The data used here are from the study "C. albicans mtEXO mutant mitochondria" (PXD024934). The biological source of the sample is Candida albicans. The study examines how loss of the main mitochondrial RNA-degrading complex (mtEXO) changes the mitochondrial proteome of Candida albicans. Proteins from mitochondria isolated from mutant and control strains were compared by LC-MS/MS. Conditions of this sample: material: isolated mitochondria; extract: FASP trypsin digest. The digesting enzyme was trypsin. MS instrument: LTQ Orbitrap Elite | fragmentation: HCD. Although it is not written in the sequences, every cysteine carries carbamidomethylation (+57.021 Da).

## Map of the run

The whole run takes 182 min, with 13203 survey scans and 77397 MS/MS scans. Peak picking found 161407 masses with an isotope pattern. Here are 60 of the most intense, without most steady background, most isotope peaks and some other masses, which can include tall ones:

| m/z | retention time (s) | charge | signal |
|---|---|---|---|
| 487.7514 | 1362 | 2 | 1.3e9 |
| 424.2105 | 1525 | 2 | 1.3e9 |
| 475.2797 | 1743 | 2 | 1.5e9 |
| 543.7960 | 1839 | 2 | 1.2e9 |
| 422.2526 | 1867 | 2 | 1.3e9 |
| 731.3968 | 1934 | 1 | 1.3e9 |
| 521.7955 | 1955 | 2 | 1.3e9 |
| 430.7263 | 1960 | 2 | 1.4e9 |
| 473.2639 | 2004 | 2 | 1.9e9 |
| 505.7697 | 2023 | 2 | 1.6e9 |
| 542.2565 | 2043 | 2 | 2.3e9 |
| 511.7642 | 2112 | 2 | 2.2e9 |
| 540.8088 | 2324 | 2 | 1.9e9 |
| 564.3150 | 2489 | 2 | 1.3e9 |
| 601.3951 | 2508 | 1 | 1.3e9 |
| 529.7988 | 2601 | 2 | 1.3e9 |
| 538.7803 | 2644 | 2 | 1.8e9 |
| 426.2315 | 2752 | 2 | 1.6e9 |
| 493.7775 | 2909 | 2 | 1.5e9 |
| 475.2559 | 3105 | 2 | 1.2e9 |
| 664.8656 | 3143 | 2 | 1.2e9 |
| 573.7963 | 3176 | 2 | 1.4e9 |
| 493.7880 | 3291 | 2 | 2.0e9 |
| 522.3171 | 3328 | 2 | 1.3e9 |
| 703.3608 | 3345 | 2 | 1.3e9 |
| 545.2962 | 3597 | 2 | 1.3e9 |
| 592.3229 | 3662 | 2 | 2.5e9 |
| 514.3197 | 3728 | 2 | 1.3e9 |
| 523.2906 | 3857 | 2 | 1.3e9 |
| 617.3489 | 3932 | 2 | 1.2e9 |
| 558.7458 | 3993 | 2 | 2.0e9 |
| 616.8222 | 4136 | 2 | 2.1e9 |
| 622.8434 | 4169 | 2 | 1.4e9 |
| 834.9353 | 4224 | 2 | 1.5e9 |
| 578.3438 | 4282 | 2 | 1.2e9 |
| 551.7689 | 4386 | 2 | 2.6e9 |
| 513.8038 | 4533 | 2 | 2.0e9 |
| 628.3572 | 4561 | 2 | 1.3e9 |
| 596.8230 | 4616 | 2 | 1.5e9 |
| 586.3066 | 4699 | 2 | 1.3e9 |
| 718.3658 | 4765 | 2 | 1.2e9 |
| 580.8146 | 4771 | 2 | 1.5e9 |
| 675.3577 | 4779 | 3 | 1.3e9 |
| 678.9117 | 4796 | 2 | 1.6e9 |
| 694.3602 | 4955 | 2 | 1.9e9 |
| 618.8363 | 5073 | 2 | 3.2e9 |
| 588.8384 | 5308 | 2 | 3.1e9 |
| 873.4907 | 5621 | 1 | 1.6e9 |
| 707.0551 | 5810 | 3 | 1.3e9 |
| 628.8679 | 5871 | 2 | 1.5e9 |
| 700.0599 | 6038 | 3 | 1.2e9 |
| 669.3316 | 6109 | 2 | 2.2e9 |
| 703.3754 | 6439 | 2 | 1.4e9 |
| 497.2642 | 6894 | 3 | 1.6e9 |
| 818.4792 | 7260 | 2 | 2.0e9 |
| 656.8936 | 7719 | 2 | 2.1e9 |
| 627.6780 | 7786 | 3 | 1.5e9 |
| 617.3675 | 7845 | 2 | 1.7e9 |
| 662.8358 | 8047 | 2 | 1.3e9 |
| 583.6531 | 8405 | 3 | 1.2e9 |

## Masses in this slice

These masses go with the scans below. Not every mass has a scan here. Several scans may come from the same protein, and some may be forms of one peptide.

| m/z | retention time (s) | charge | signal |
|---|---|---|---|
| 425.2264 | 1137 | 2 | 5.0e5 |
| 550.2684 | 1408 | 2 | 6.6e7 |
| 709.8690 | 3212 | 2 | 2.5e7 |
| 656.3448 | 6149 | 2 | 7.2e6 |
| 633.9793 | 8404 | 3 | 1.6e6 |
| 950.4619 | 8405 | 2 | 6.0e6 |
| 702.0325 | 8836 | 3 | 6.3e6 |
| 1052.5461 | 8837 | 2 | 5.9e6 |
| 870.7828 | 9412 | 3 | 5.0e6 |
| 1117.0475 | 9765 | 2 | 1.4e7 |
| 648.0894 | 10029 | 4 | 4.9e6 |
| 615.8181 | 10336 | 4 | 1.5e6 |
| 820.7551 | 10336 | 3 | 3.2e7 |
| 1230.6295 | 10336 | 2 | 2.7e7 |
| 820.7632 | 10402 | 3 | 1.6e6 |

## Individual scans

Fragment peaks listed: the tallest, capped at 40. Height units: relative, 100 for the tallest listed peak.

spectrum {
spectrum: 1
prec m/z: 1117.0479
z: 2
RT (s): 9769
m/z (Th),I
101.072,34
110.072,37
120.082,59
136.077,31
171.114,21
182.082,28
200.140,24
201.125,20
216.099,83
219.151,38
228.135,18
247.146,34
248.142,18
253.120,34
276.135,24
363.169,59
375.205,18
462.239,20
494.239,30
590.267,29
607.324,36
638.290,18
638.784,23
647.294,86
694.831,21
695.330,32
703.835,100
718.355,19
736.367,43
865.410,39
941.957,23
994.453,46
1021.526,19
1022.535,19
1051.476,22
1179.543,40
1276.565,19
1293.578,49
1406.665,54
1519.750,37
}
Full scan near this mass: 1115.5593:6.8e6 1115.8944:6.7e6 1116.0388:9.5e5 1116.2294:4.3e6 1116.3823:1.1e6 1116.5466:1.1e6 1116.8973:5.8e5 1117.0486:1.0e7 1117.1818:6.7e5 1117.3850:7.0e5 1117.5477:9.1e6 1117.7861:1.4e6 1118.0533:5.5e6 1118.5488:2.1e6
Annotated peaks: 182.08 -> y1+ | 253.12 -> y2+ | 494.24 -> b4+ | 607.32 -> b5+ | 736.37 -> b6+ | 865.41 -> b7+ | 994.45 -> b8+ | 1051.48 -> b9+ | 1179.54 -> b10+ | 590.27 -> b10++ | 1293.58 -> b11+ | 647.29 -> b11++ | 1406.67 -> b12+ | 703.84 -> b12++ | 1519.75 -> b13+ | 718.36 -> b6-H2O+ | 638.29 -> b11-H2O++ | 638.78 -> b11-NH3++ | 694.83 -> b12-H2O++ | 171.11 -> VA internal | 200.14 -> LN-CO internal | 201.13 -> LS internal | 216.10 -> SQ internal | 219.15 -> FV-CO internal | 228.14 -> LN internal | 247.15 -> FV internal | 248.14 -> QF-CO internal | 276.14 -> QF internal | 363.17 -> SQF internal | 375.21 -> QFV internal | 462.24 -> SQFV internal | 101.07 -> imm Q | 110.07 -> imm H | 120.08 -> imm F | 136.08 -> imm Y | 695.33 -> b12-H2O++ isotope
Candidate peptides:
1. ELNHLEEEGQNLLSQFVAY, 0.99
From: Mitochondrial outer membrane protein OM14 C-terminal domain-containing protein (CAALFM_C101490WA, Q5A8Z9)

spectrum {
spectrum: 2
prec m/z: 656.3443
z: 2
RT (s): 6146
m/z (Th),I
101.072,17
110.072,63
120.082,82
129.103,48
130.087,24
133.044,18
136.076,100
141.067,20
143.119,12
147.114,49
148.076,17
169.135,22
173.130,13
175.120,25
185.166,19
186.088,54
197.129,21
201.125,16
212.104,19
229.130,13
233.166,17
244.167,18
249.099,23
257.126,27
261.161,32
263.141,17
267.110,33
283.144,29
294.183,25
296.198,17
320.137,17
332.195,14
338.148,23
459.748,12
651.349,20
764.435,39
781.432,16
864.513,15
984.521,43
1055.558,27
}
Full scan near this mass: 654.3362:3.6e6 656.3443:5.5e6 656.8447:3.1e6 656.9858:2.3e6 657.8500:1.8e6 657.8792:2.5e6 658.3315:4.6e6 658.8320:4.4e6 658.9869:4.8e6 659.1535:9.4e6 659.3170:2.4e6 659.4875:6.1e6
Annotated peaks: 175.12 -> y1+ | 651.35 -> y5+ | 764.44 -> y6+ | 984.52 -> y8+ | 1055.56 -> y9+ | 186.09 -> b3+ | 257.13 -> b4+ | 229.13 -> a4+ | 136.08 -> imm Y
Candidate peptides:
1. GGAAAGYLAYLER, 0.99
From: Mitochondrial outer membrane protein OM14 C-terminal domain-containing protein (CAALFM_C101490WA, Q5A8Z9)

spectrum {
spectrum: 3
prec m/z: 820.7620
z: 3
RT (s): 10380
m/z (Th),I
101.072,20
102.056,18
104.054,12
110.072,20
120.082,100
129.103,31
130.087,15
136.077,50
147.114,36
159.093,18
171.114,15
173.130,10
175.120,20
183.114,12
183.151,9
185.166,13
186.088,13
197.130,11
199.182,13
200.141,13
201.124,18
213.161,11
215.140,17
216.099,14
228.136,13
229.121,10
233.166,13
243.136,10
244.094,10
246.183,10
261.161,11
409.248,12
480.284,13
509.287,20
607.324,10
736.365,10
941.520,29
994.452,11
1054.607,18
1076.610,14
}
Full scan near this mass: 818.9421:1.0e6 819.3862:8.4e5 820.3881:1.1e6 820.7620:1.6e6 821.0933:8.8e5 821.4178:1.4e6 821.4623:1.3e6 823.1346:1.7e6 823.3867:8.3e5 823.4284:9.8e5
Relative to scan 1, the neutral mass is about 227.18 Da heavier. The peaks in common include that scan's b5+, b6+ and b8+.
Annotated peaks: 147.11 -> y1+ | 246.18 -> y2+ | 409.25 -> y3+ | 480.28 -> y4+ | 941.52 -> y8+ | 1054.61 -> y9+ | 243.14 -> b2+ | 607.32 -> b5+ | 736.37 -> b6+ | 994.45 -> b8+ | 129.10 -> y1-H2O+ | 130.09 -> y1-NH3+ | 102.06 -> a1+ | 215.14 -> a2+ | 171.11 -> VA internal | 173.13 -> LS-CO internal | 183.11 -> LS-H2O internal | 186.09 -> GQ internal | 200.14 -> LN-CO internal | 201.12 -> LS internal | 216.10 -> SQ internal | 228.14 -> LN internal | 101.07 -> imm Q | 110.07 -> imm H | 120.08 -> imm F | 136.08 -> imm Y
Candidate peptides:
1. ELNHLEEEGQNLLSQFVAYVK, 0.90
From: Mitochondrial outer membrane protein OM14 C-terminal domain-containing protein (CAALFM_C101490WA, Q5A8Z9)

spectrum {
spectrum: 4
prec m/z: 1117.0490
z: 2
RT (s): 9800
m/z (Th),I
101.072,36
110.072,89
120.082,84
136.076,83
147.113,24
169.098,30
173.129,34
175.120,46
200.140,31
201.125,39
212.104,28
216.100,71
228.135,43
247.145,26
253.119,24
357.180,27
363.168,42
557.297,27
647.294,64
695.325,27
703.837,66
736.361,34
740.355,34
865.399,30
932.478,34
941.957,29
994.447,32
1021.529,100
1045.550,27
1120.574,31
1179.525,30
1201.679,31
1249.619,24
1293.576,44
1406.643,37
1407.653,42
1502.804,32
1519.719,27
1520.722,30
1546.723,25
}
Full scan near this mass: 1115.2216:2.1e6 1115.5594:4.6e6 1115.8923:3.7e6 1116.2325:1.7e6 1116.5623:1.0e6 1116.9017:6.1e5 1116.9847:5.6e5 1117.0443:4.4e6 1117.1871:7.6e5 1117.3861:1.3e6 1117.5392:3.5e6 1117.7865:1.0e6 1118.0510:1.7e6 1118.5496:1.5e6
Same precursor as scan 1. Recurring here: that scan's b8+, b10+, b11+, b11++, b12+, b12++, b13+ and y2+.
Annotated peaks: 253.12 -> y2+ | 357.18 -> b3+ | 736.36 -> b6+ | 865.40 -> b7+ | 994.45 -> b8+ | 1179.53 -> b10+ | 1293.58 -> b11+ | 647.29 -> b11++ | 1406.64 -> b12+ | 703.84 -> b12++ | 1519.72 -> b13+ | 695.33 -> b12-NH3++ | 173.13 -> LS-CO internal | 200.14 -> LN-CO internal | 201.13 -> LS internal | 216.10 -> SQ internal | 228.14 -> LN internal | 247.15 -> FV internal | 363.17 -> SQF internal | 101.07 -> imm Q | 110.07 -> imm H | 120.08 -> imm F | 136.08 -> imm Y | 1407.65 -> b12+ isotope | 1520.72 -> b13+ isotope
Candidate peptides:
1. ELNHLEEEGQNLLSQFVAY, 0.99
From: Mitochondrial outer membrane protein OM14 C-terminal domain-containing protein (CAALFM_C101490WA, Q5A8Z9)

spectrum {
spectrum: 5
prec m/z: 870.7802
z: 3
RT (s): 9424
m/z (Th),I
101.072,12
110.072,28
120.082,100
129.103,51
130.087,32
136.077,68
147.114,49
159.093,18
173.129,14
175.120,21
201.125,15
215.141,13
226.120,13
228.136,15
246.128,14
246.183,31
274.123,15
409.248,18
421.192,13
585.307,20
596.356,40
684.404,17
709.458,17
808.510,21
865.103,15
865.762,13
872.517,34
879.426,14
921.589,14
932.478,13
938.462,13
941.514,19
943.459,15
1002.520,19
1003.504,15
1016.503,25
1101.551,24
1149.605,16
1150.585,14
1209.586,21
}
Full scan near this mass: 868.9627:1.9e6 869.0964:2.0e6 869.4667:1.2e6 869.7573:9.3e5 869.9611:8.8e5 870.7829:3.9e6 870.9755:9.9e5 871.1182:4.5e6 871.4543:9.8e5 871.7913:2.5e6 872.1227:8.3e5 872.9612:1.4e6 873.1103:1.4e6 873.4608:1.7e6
Annotated peaks: 147.11 -> y1+ | 246.18 -> y2+ | 409.25 -> y3+ | 941.51 -> y8+ | 938.46 -> y16++ | 1016.50 -> b17++ | 1101.55 -> b19++ | 129.10 -> y1-H2O+ | 130.09 -> y1-NH3+ | 865.10 -> precursor-NH3+++ | 173.13 -> LS-CO internal | 201.13 -> LS internal | 228.14 -> LN internal | 101.07 -> imm Q | 110.07 -> imm H | 120.08 -> imm F | 136.08 -> imm Y
Candidate peptides:
1. KELNHLEEEGQNLLSQFVAYVK with a sodium ion in place of a proton (+21.982 Da); the site is not settled, 0.40
2. other, 0.60
From: Mitochondrial outer membrane protein OM14 C-terminal domain-containing protein (CAALFM_C101490WA, Q5A8Z9), if the peptide is right

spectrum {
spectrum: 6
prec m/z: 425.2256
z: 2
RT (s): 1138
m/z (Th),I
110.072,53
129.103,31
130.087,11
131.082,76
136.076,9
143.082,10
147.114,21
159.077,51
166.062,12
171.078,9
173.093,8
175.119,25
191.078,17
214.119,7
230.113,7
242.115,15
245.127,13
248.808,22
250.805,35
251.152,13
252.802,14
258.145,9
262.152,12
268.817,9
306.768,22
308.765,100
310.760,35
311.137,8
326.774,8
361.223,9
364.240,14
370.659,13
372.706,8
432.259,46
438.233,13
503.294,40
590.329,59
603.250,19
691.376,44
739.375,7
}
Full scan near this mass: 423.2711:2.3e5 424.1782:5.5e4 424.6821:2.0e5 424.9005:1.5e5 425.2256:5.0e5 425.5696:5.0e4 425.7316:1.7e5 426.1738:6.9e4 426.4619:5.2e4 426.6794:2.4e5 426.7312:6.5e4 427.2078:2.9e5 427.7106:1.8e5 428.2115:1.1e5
Annotated peaks: 175.12 -> y1+ | 262.15 -> y2+ | 361.22 -> y3+ | 432.26 -> y4+ | 503.29 -> y5+ | 590.33 -> y6+ | 691.38 -> y7+ | 159.08 -> b2+ | 245.13 -> y2-NH3+ | 372.71 -> y8-H2O++ | 242.12 -> b3-H2O+ | 131.08 -> a2+ | 143.08 -> AA internal | 173.09 -> AT internal | 230.11 -> SAA internal | 258.15 -> AVS internal
Candidate peptides:
1. SATSAAVSR, 0.99
From: Mitochondrial outer membrane protein OM14 C-terminal domain-containing protein (CAALFM_C101490WA, Q5A8Z9)

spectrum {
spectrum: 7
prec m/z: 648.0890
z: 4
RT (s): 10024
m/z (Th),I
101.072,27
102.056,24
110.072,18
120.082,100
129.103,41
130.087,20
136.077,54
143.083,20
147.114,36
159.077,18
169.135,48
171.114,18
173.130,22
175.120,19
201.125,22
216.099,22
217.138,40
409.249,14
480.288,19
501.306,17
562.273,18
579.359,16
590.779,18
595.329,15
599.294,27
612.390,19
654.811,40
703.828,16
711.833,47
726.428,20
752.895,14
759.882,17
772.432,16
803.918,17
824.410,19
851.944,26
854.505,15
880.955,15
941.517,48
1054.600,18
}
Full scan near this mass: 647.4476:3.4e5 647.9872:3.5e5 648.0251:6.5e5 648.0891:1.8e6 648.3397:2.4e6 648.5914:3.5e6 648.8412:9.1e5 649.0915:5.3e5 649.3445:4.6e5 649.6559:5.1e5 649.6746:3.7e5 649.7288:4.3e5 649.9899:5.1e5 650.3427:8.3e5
Relative to scan 3, this peptide measures about 129.06 Da heavier. Recurring here: that scan's y1+, y3+, y4+, y8+ and y9+.
Annotated peaks: 147.11 -> y1+ | 409.25 -> y3+ | 480.29 -> y4+ | 579.36 -> y5+ | 726.43 -> y6+ | 941.52 -> y8+ | 1054.60 -> y9+ | 562.27 -> b9++ | 590.78 -> b10++ | 654.81 -> b11++ | 711.83 -> b12++ | 129.10 -> y1-H2O+ | 130.09 -> y1-NH3+ | 171.11 -> VA internal | 173.13 -> LS-CO internal | 201.13 -> LS internal | 216.10 -> SQ internal | 101.07 -> imm Q | 102.06 -> imm E | 110.07 -> imm H | 120.08 -> imm F | 136.08 -> imm Y
Candidate peptides:
1. KELN(+0.98)HLEEEGQNLLSQFVAYVK, 0.85
2. other, 0.15
From: Mitochondrial outer membrane protein OM14 C-terminal domain-containing protein (CAALFM_C101490WA, Q5A8Z9)

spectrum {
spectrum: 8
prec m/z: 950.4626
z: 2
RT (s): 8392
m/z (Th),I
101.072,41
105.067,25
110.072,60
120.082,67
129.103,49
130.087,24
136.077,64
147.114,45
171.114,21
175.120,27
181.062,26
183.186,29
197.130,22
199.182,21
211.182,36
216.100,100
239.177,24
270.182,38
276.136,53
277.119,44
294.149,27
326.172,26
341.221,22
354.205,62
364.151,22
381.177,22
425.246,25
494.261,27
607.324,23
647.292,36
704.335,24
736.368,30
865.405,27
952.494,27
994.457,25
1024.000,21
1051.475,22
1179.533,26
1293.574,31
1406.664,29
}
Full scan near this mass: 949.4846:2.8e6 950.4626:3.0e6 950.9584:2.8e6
Relative to scan 1, this peptide measures about 333.17 Da lighter. Shared peaks include scan 1's b6+, b7+, b8+, b9+, b10+, b11+, b11++ and b12+.
Annotated peaks: 294.15 -> y2+ | 381.18 -> y3+ | 494.26 -> y4+ | 607.32 -> b5+ | 736.37 -> b6+ | 865.41 -> b7+ | 994.46 -> b8+ | 1051.48 -> b9+ | 1179.53 -> b10+ | 1293.57 -> b11+ | 647.29 -> b11++ | 1406.66 -> b12+ | 276.14 -> y2-H2O+ | 277.12 -> y2-NH3+ | 364.15 -> y3-NH3+ | 341.22 -> NLL internal | 101.07 -> imm Q | 110.07 -> imm H | 120.08 -> imm F
Candidate peptides:
1. ELNHLEEEGQNLLSQF, 0.98
From: Mitochondrial outer membrane protein OM14 C-terminal domain-containing protein (CAALFM_C101490WA, Q5A8Z9)

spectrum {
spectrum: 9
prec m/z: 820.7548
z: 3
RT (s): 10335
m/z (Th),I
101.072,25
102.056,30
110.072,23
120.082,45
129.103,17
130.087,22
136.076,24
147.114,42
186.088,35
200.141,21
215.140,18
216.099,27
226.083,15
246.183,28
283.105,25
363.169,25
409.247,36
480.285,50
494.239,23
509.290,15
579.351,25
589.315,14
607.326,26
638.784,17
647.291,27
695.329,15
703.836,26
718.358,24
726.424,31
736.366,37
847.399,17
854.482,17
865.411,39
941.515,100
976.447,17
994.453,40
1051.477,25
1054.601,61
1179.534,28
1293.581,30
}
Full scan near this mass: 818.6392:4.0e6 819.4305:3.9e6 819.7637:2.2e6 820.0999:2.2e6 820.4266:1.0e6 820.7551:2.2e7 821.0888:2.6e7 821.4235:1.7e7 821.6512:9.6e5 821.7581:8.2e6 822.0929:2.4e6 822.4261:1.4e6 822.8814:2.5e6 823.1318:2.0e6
Same precursor as scan 3. Shared peaks include scan 3's b6+, b8+, y1+, y2+, y3+, y4+, y8+ and y9+.
Annotated peaks: 147.11 -> y1+ | 246.18 -> y2+ | 409.25 -> y3+ | 480.29 -> y4+ | 579.35 -> y5+ | 726.42 -> y6+ | 854.48 -> y7+ | 941.52 -> y8+ | 1054.60 -> y9+ | 494.24 -> b4+ | 607.33 -> b5+ | 736.37 -> b6+ | 865.41 -> b7+ | 994.45 -> b8+ | 1051.48 -> b9+ | 1179.53 -> b10+ | 1293.58 -> b11+ | 647.29 -> b11++ | 703.84 -> b12++ | 129.10 -> y1-H2O+ | 130.09 -> y1-NH3+ | 589.32 -> b5-H2O+ | 718.36 -> b6-H2O+ | 847.40 -> b7-H2O+ | 976.45 -> b8-H2O+ | 638.78 -> b11-NH3++ | 695.33 -> b12-NH3++ | 102.06 -> a1+ | 215.14 -> a2+ | 186.09 -> GQ internal | 216.10 -> SQ internal | 363.17 -> SQF internal | 101.07 -> imm Q | 110.07 -> imm H | 120.08 -> imm F | 136.08 -> imm Y
Candidate peptides:
1. ELNHLEEEGQNLLSQFVAYVK, 0.99
From: Mitochondrial outer membrane protein OM14 C-terminal domain-containing protein (CAALFM_C101490WA, Q5A8Z9)

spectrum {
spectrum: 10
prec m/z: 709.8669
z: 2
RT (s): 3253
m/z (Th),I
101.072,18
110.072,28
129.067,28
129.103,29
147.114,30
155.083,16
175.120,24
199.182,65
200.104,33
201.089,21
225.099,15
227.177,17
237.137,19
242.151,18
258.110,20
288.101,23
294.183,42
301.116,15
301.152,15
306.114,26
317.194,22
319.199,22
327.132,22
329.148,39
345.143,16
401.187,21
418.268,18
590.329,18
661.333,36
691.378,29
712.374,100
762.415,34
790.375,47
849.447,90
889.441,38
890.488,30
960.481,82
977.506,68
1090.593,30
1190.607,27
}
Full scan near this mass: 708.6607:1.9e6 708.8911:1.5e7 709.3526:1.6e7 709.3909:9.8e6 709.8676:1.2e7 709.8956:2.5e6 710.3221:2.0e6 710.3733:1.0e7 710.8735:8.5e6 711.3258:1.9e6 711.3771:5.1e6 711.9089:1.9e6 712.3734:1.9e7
Compared with scan 6, the neutral mass is about 569.28 Da heavier. The peaks in common include that scan's y1+, y6+ and y7+.
Annotated peaks: 175.12 -> y1+ | 590.33 -> y6+ | 691.38 -> y7+ | 762.42 -> y8+ | 849.45 -> y9+ | 977.51 -> y10+ | 1090.59 -> y11+ | 129.07 -> b2+ | 200.10 -> b3+ | 329.15 -> b4+ | 960.48 -> y10-NH3+ | 101.07 -> a2+ | 301.15 -> a4+ | 242.15 -> AAV internal | 258.11 -> GAE internal
Candidate peptides:
1. AGAELQSATSAAVSR, 0.99
From: Mitochondrial outer membrane protein OM14 C-terminal domain-containing protein (CAALFM_C101490WA, Q5A8Z9)

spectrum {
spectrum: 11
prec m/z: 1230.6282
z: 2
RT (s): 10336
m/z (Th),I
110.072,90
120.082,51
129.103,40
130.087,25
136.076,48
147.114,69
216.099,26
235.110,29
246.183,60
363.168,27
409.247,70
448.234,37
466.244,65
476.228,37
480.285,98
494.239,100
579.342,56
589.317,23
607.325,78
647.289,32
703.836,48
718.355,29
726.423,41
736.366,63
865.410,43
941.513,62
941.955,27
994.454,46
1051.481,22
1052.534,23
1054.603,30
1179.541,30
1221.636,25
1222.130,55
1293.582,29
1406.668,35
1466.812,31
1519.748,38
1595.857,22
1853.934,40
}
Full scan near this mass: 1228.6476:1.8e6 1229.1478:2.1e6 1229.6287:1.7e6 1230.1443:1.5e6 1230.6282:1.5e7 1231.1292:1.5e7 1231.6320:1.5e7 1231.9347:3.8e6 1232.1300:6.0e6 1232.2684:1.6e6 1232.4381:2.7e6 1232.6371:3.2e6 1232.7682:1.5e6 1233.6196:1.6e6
Same neutral mass as scan 9, in a different charge state and at about the same time. Recurring here: scan 9's b12++, y1+, y2+, y3+, y4+, y6+, y8+ and y9+.
Annotated peaks: 147.11 -> y1+ | 246.18 -> y2+ | 409.25 -> y3+ | 480.29 -> y4+ | 726.42 -> y6+ | 941.51 -> y8+ | 1054.60 -> y9+ | 1466.81 -> y13+ | 1595.86 -> y14+ | 1853.93 -> y16+ | 494.24 -> b4+ | 607.33 -> b5+ | 736.37 -> b6+ | 865.41 -> b7+ | 994.45 -> b8+ | 1051.48 -> b9+ | 1179.54 -> b10+ | 1293.58 -> b11+ | 647.29 -> b11++ | 1406.67 -> b12+ | 703.84 -> b12++ | 1519.75 -> b13+ | 129.10 -> y1-H2O+ | 130.09 -> y1-NH3+ | 476.23 -> b4-H2O+ | 589.32 -> b5-H2O+ | 718.36 -> b6-H2O+ | 466.24 -> a4+ | 1221.64 -> precursor-H2O++ | 1222.13 -> precursor-NH3++ | 216.10 -> SQ internal | 235.11 -> AY internal | 363.17 -> SQF internal | 110.07 -> imm H | 120.08 -> imm F | 136.08 -> imm Y
Candidate peptides:
1. ELNHLEEEGQNLLSQFVAYVK, 0.99
From: Mitochondrial outer membrane protein OM14 C-terminal domain-containing protein (CAALFM_C101490WA, Q5A8Z9)

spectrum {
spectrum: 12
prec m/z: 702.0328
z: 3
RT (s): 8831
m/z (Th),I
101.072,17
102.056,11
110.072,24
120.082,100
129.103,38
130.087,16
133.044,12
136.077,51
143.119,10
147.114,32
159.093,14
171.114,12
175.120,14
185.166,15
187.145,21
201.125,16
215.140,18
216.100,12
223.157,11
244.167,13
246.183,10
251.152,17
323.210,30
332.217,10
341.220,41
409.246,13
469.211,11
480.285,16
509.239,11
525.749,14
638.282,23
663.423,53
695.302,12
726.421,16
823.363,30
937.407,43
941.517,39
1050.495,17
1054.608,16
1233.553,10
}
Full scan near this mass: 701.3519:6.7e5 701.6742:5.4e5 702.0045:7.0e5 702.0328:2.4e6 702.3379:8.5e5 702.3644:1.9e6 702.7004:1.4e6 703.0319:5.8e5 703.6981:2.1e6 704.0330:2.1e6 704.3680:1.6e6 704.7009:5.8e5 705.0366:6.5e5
Compared with scan 11, the neutral mass is about 356.17 Da lighter. The peaks in common include scan 11's y1+, y2+, y3+, y4+, y6+, y8+ and y9+. Shifted by that mass: scan 11's b5+ to 251.15 (b2+ here), b7+ to 509.24 (b4+ here), b8+ to 638.28 (b5+ here), b9+ to 695.30 (b6+ here), b10+ to 823.36 (b7+ here).
Annotated peaks: 147.11 -> y1+ | 246.18 -> y2+ | 409.25 -> y3+ | 480.29 -> y4+ | 726.42 -> y6+ | 941.52 -> y8+ | 1054.61 -> y9+ | 251.15 -> b2+ | 509.24 -> b4+ | 638.28 -> b5+ | 695.30 -> b6+ | 823.36 -> b7+ | 937.41 -> b8+ | 469.21 -> b8++ | 1050.50 -> b9+ | 525.75 -> b9++ | 129.10 -> y1-H2O+ | 130.09 -> y1-NH3+ | 223.16 -> a2+ | 143.12 -> VA-CO internal | 171.11 -> VA internal | 201.13 -> LS internal | 216.10 -> SQ internal | 341.22 -> NLL internal | 101.07 -> imm Q | 102.06 -> imm E | 110.07 -> imm H | 120.08 -> imm F | 136.08 -> imm Y
Candidate peptides:
1. HLEEEGQNLLSQFVAYVK, 0.99
From: Mitochondrial outer membrane protein OM14 C-terminal domain-containing protein (CAALFM_C101490WA, Q5A8Z9)

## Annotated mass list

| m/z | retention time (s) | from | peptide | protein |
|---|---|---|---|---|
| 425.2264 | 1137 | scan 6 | SATSAAVSR | Mitochondrial outer membrane protein OM14 C-terminal domain-containing protein (Q5A8Z9) |
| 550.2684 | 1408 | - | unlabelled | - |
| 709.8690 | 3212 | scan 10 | AGAELQSATSAAVSR | Mitochondrial outer membrane protein OM14 C-terminal domain-containing protein (Q5A8Z9) |
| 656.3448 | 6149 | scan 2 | GGAAAGYLAYLER | Mitochondrial outer membrane protein OM14 C-terminal domain-containing protein (Q5A8Z9) |
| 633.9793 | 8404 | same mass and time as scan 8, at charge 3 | ELNHLEEEGQNLLSQF | Mitochondrial outer membrane protein OM14 C-terminal domain-containing protein (Q5A8Z9) |
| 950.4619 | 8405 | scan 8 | ELNHLEEEGQNLLSQF | Mitochondrial outer membrane protein OM14 C-terminal domain-containing protein (Q5A8Z9) |
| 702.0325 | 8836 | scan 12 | HLEEEGQNLLSQFVAYVK | Mitochondrial outer membrane protein OM14 C-terminal domain-containing protein (Q5A8Z9) |
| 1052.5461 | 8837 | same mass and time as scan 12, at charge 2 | HLEEEGQNLLSQFVAYVK | Mitochondrial outer membrane protein OM14 C-terminal domain-containing protein (Q5A8Z9) |
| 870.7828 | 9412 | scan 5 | KELNHLEEEGQNLLSQFVAYVK, carrying a sodium ion in place of a proton (+21.982 Da) at an undetermined site (only a guess) | Mitochondrial outer membrane protein OM14 C-terminal domain-containing protein (Q5A8Z9), if the peptide is right |
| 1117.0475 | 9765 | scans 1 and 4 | ELNHLEEEGQNLLSQFVAY | Mitochondrial outer membrane protein OM14 C-terminal domain-containing protein (Q5A8Z9) |
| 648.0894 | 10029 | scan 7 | KELN(+0.98)HLEEEGQNLLSQFVAYVK | Mitochondrial outer membrane protein OM14 C-terminal domain-containing protein (Q5A8Z9) |
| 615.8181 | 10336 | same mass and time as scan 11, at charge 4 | ELNHLEEEGQNLLSQFVAYVK | Mitochondrial outer membrane protein OM14 C-terminal domain-containing protein (Q5A8Z9) |
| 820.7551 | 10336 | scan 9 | ELNHLEEEGQNLLSQFVAYVK | Mitochondrial outer membrane protein OM14 C-terminal domain-containing protein (Q5A8Z9) |
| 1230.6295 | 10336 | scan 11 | ELNHLEEEGQNLLSQFVAYVK | Mitochondrial outer membrane protein OM14 C-terminal domain-containing protein (Q5A8Z9) |
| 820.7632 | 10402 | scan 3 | ELNHLEEEGQNLLSQFVAYVK | Mitochondrial outer membrane protein OM14 C-terminal domain-containing protein (Q5A8Z9) |

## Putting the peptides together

- Scans 1, 2, 3, 4, 6, 7, 8, 9, 10, 11 and 12: 8 peptides of Mitochondrial outer membrane protein OM14 C-terminal domain-containing protein (CAALFM_C101490WA, Q5A8Z9). These scans cover residues 79-100, 113-127 and 146-158 of its 200 residues. Scan 5 may belong here too.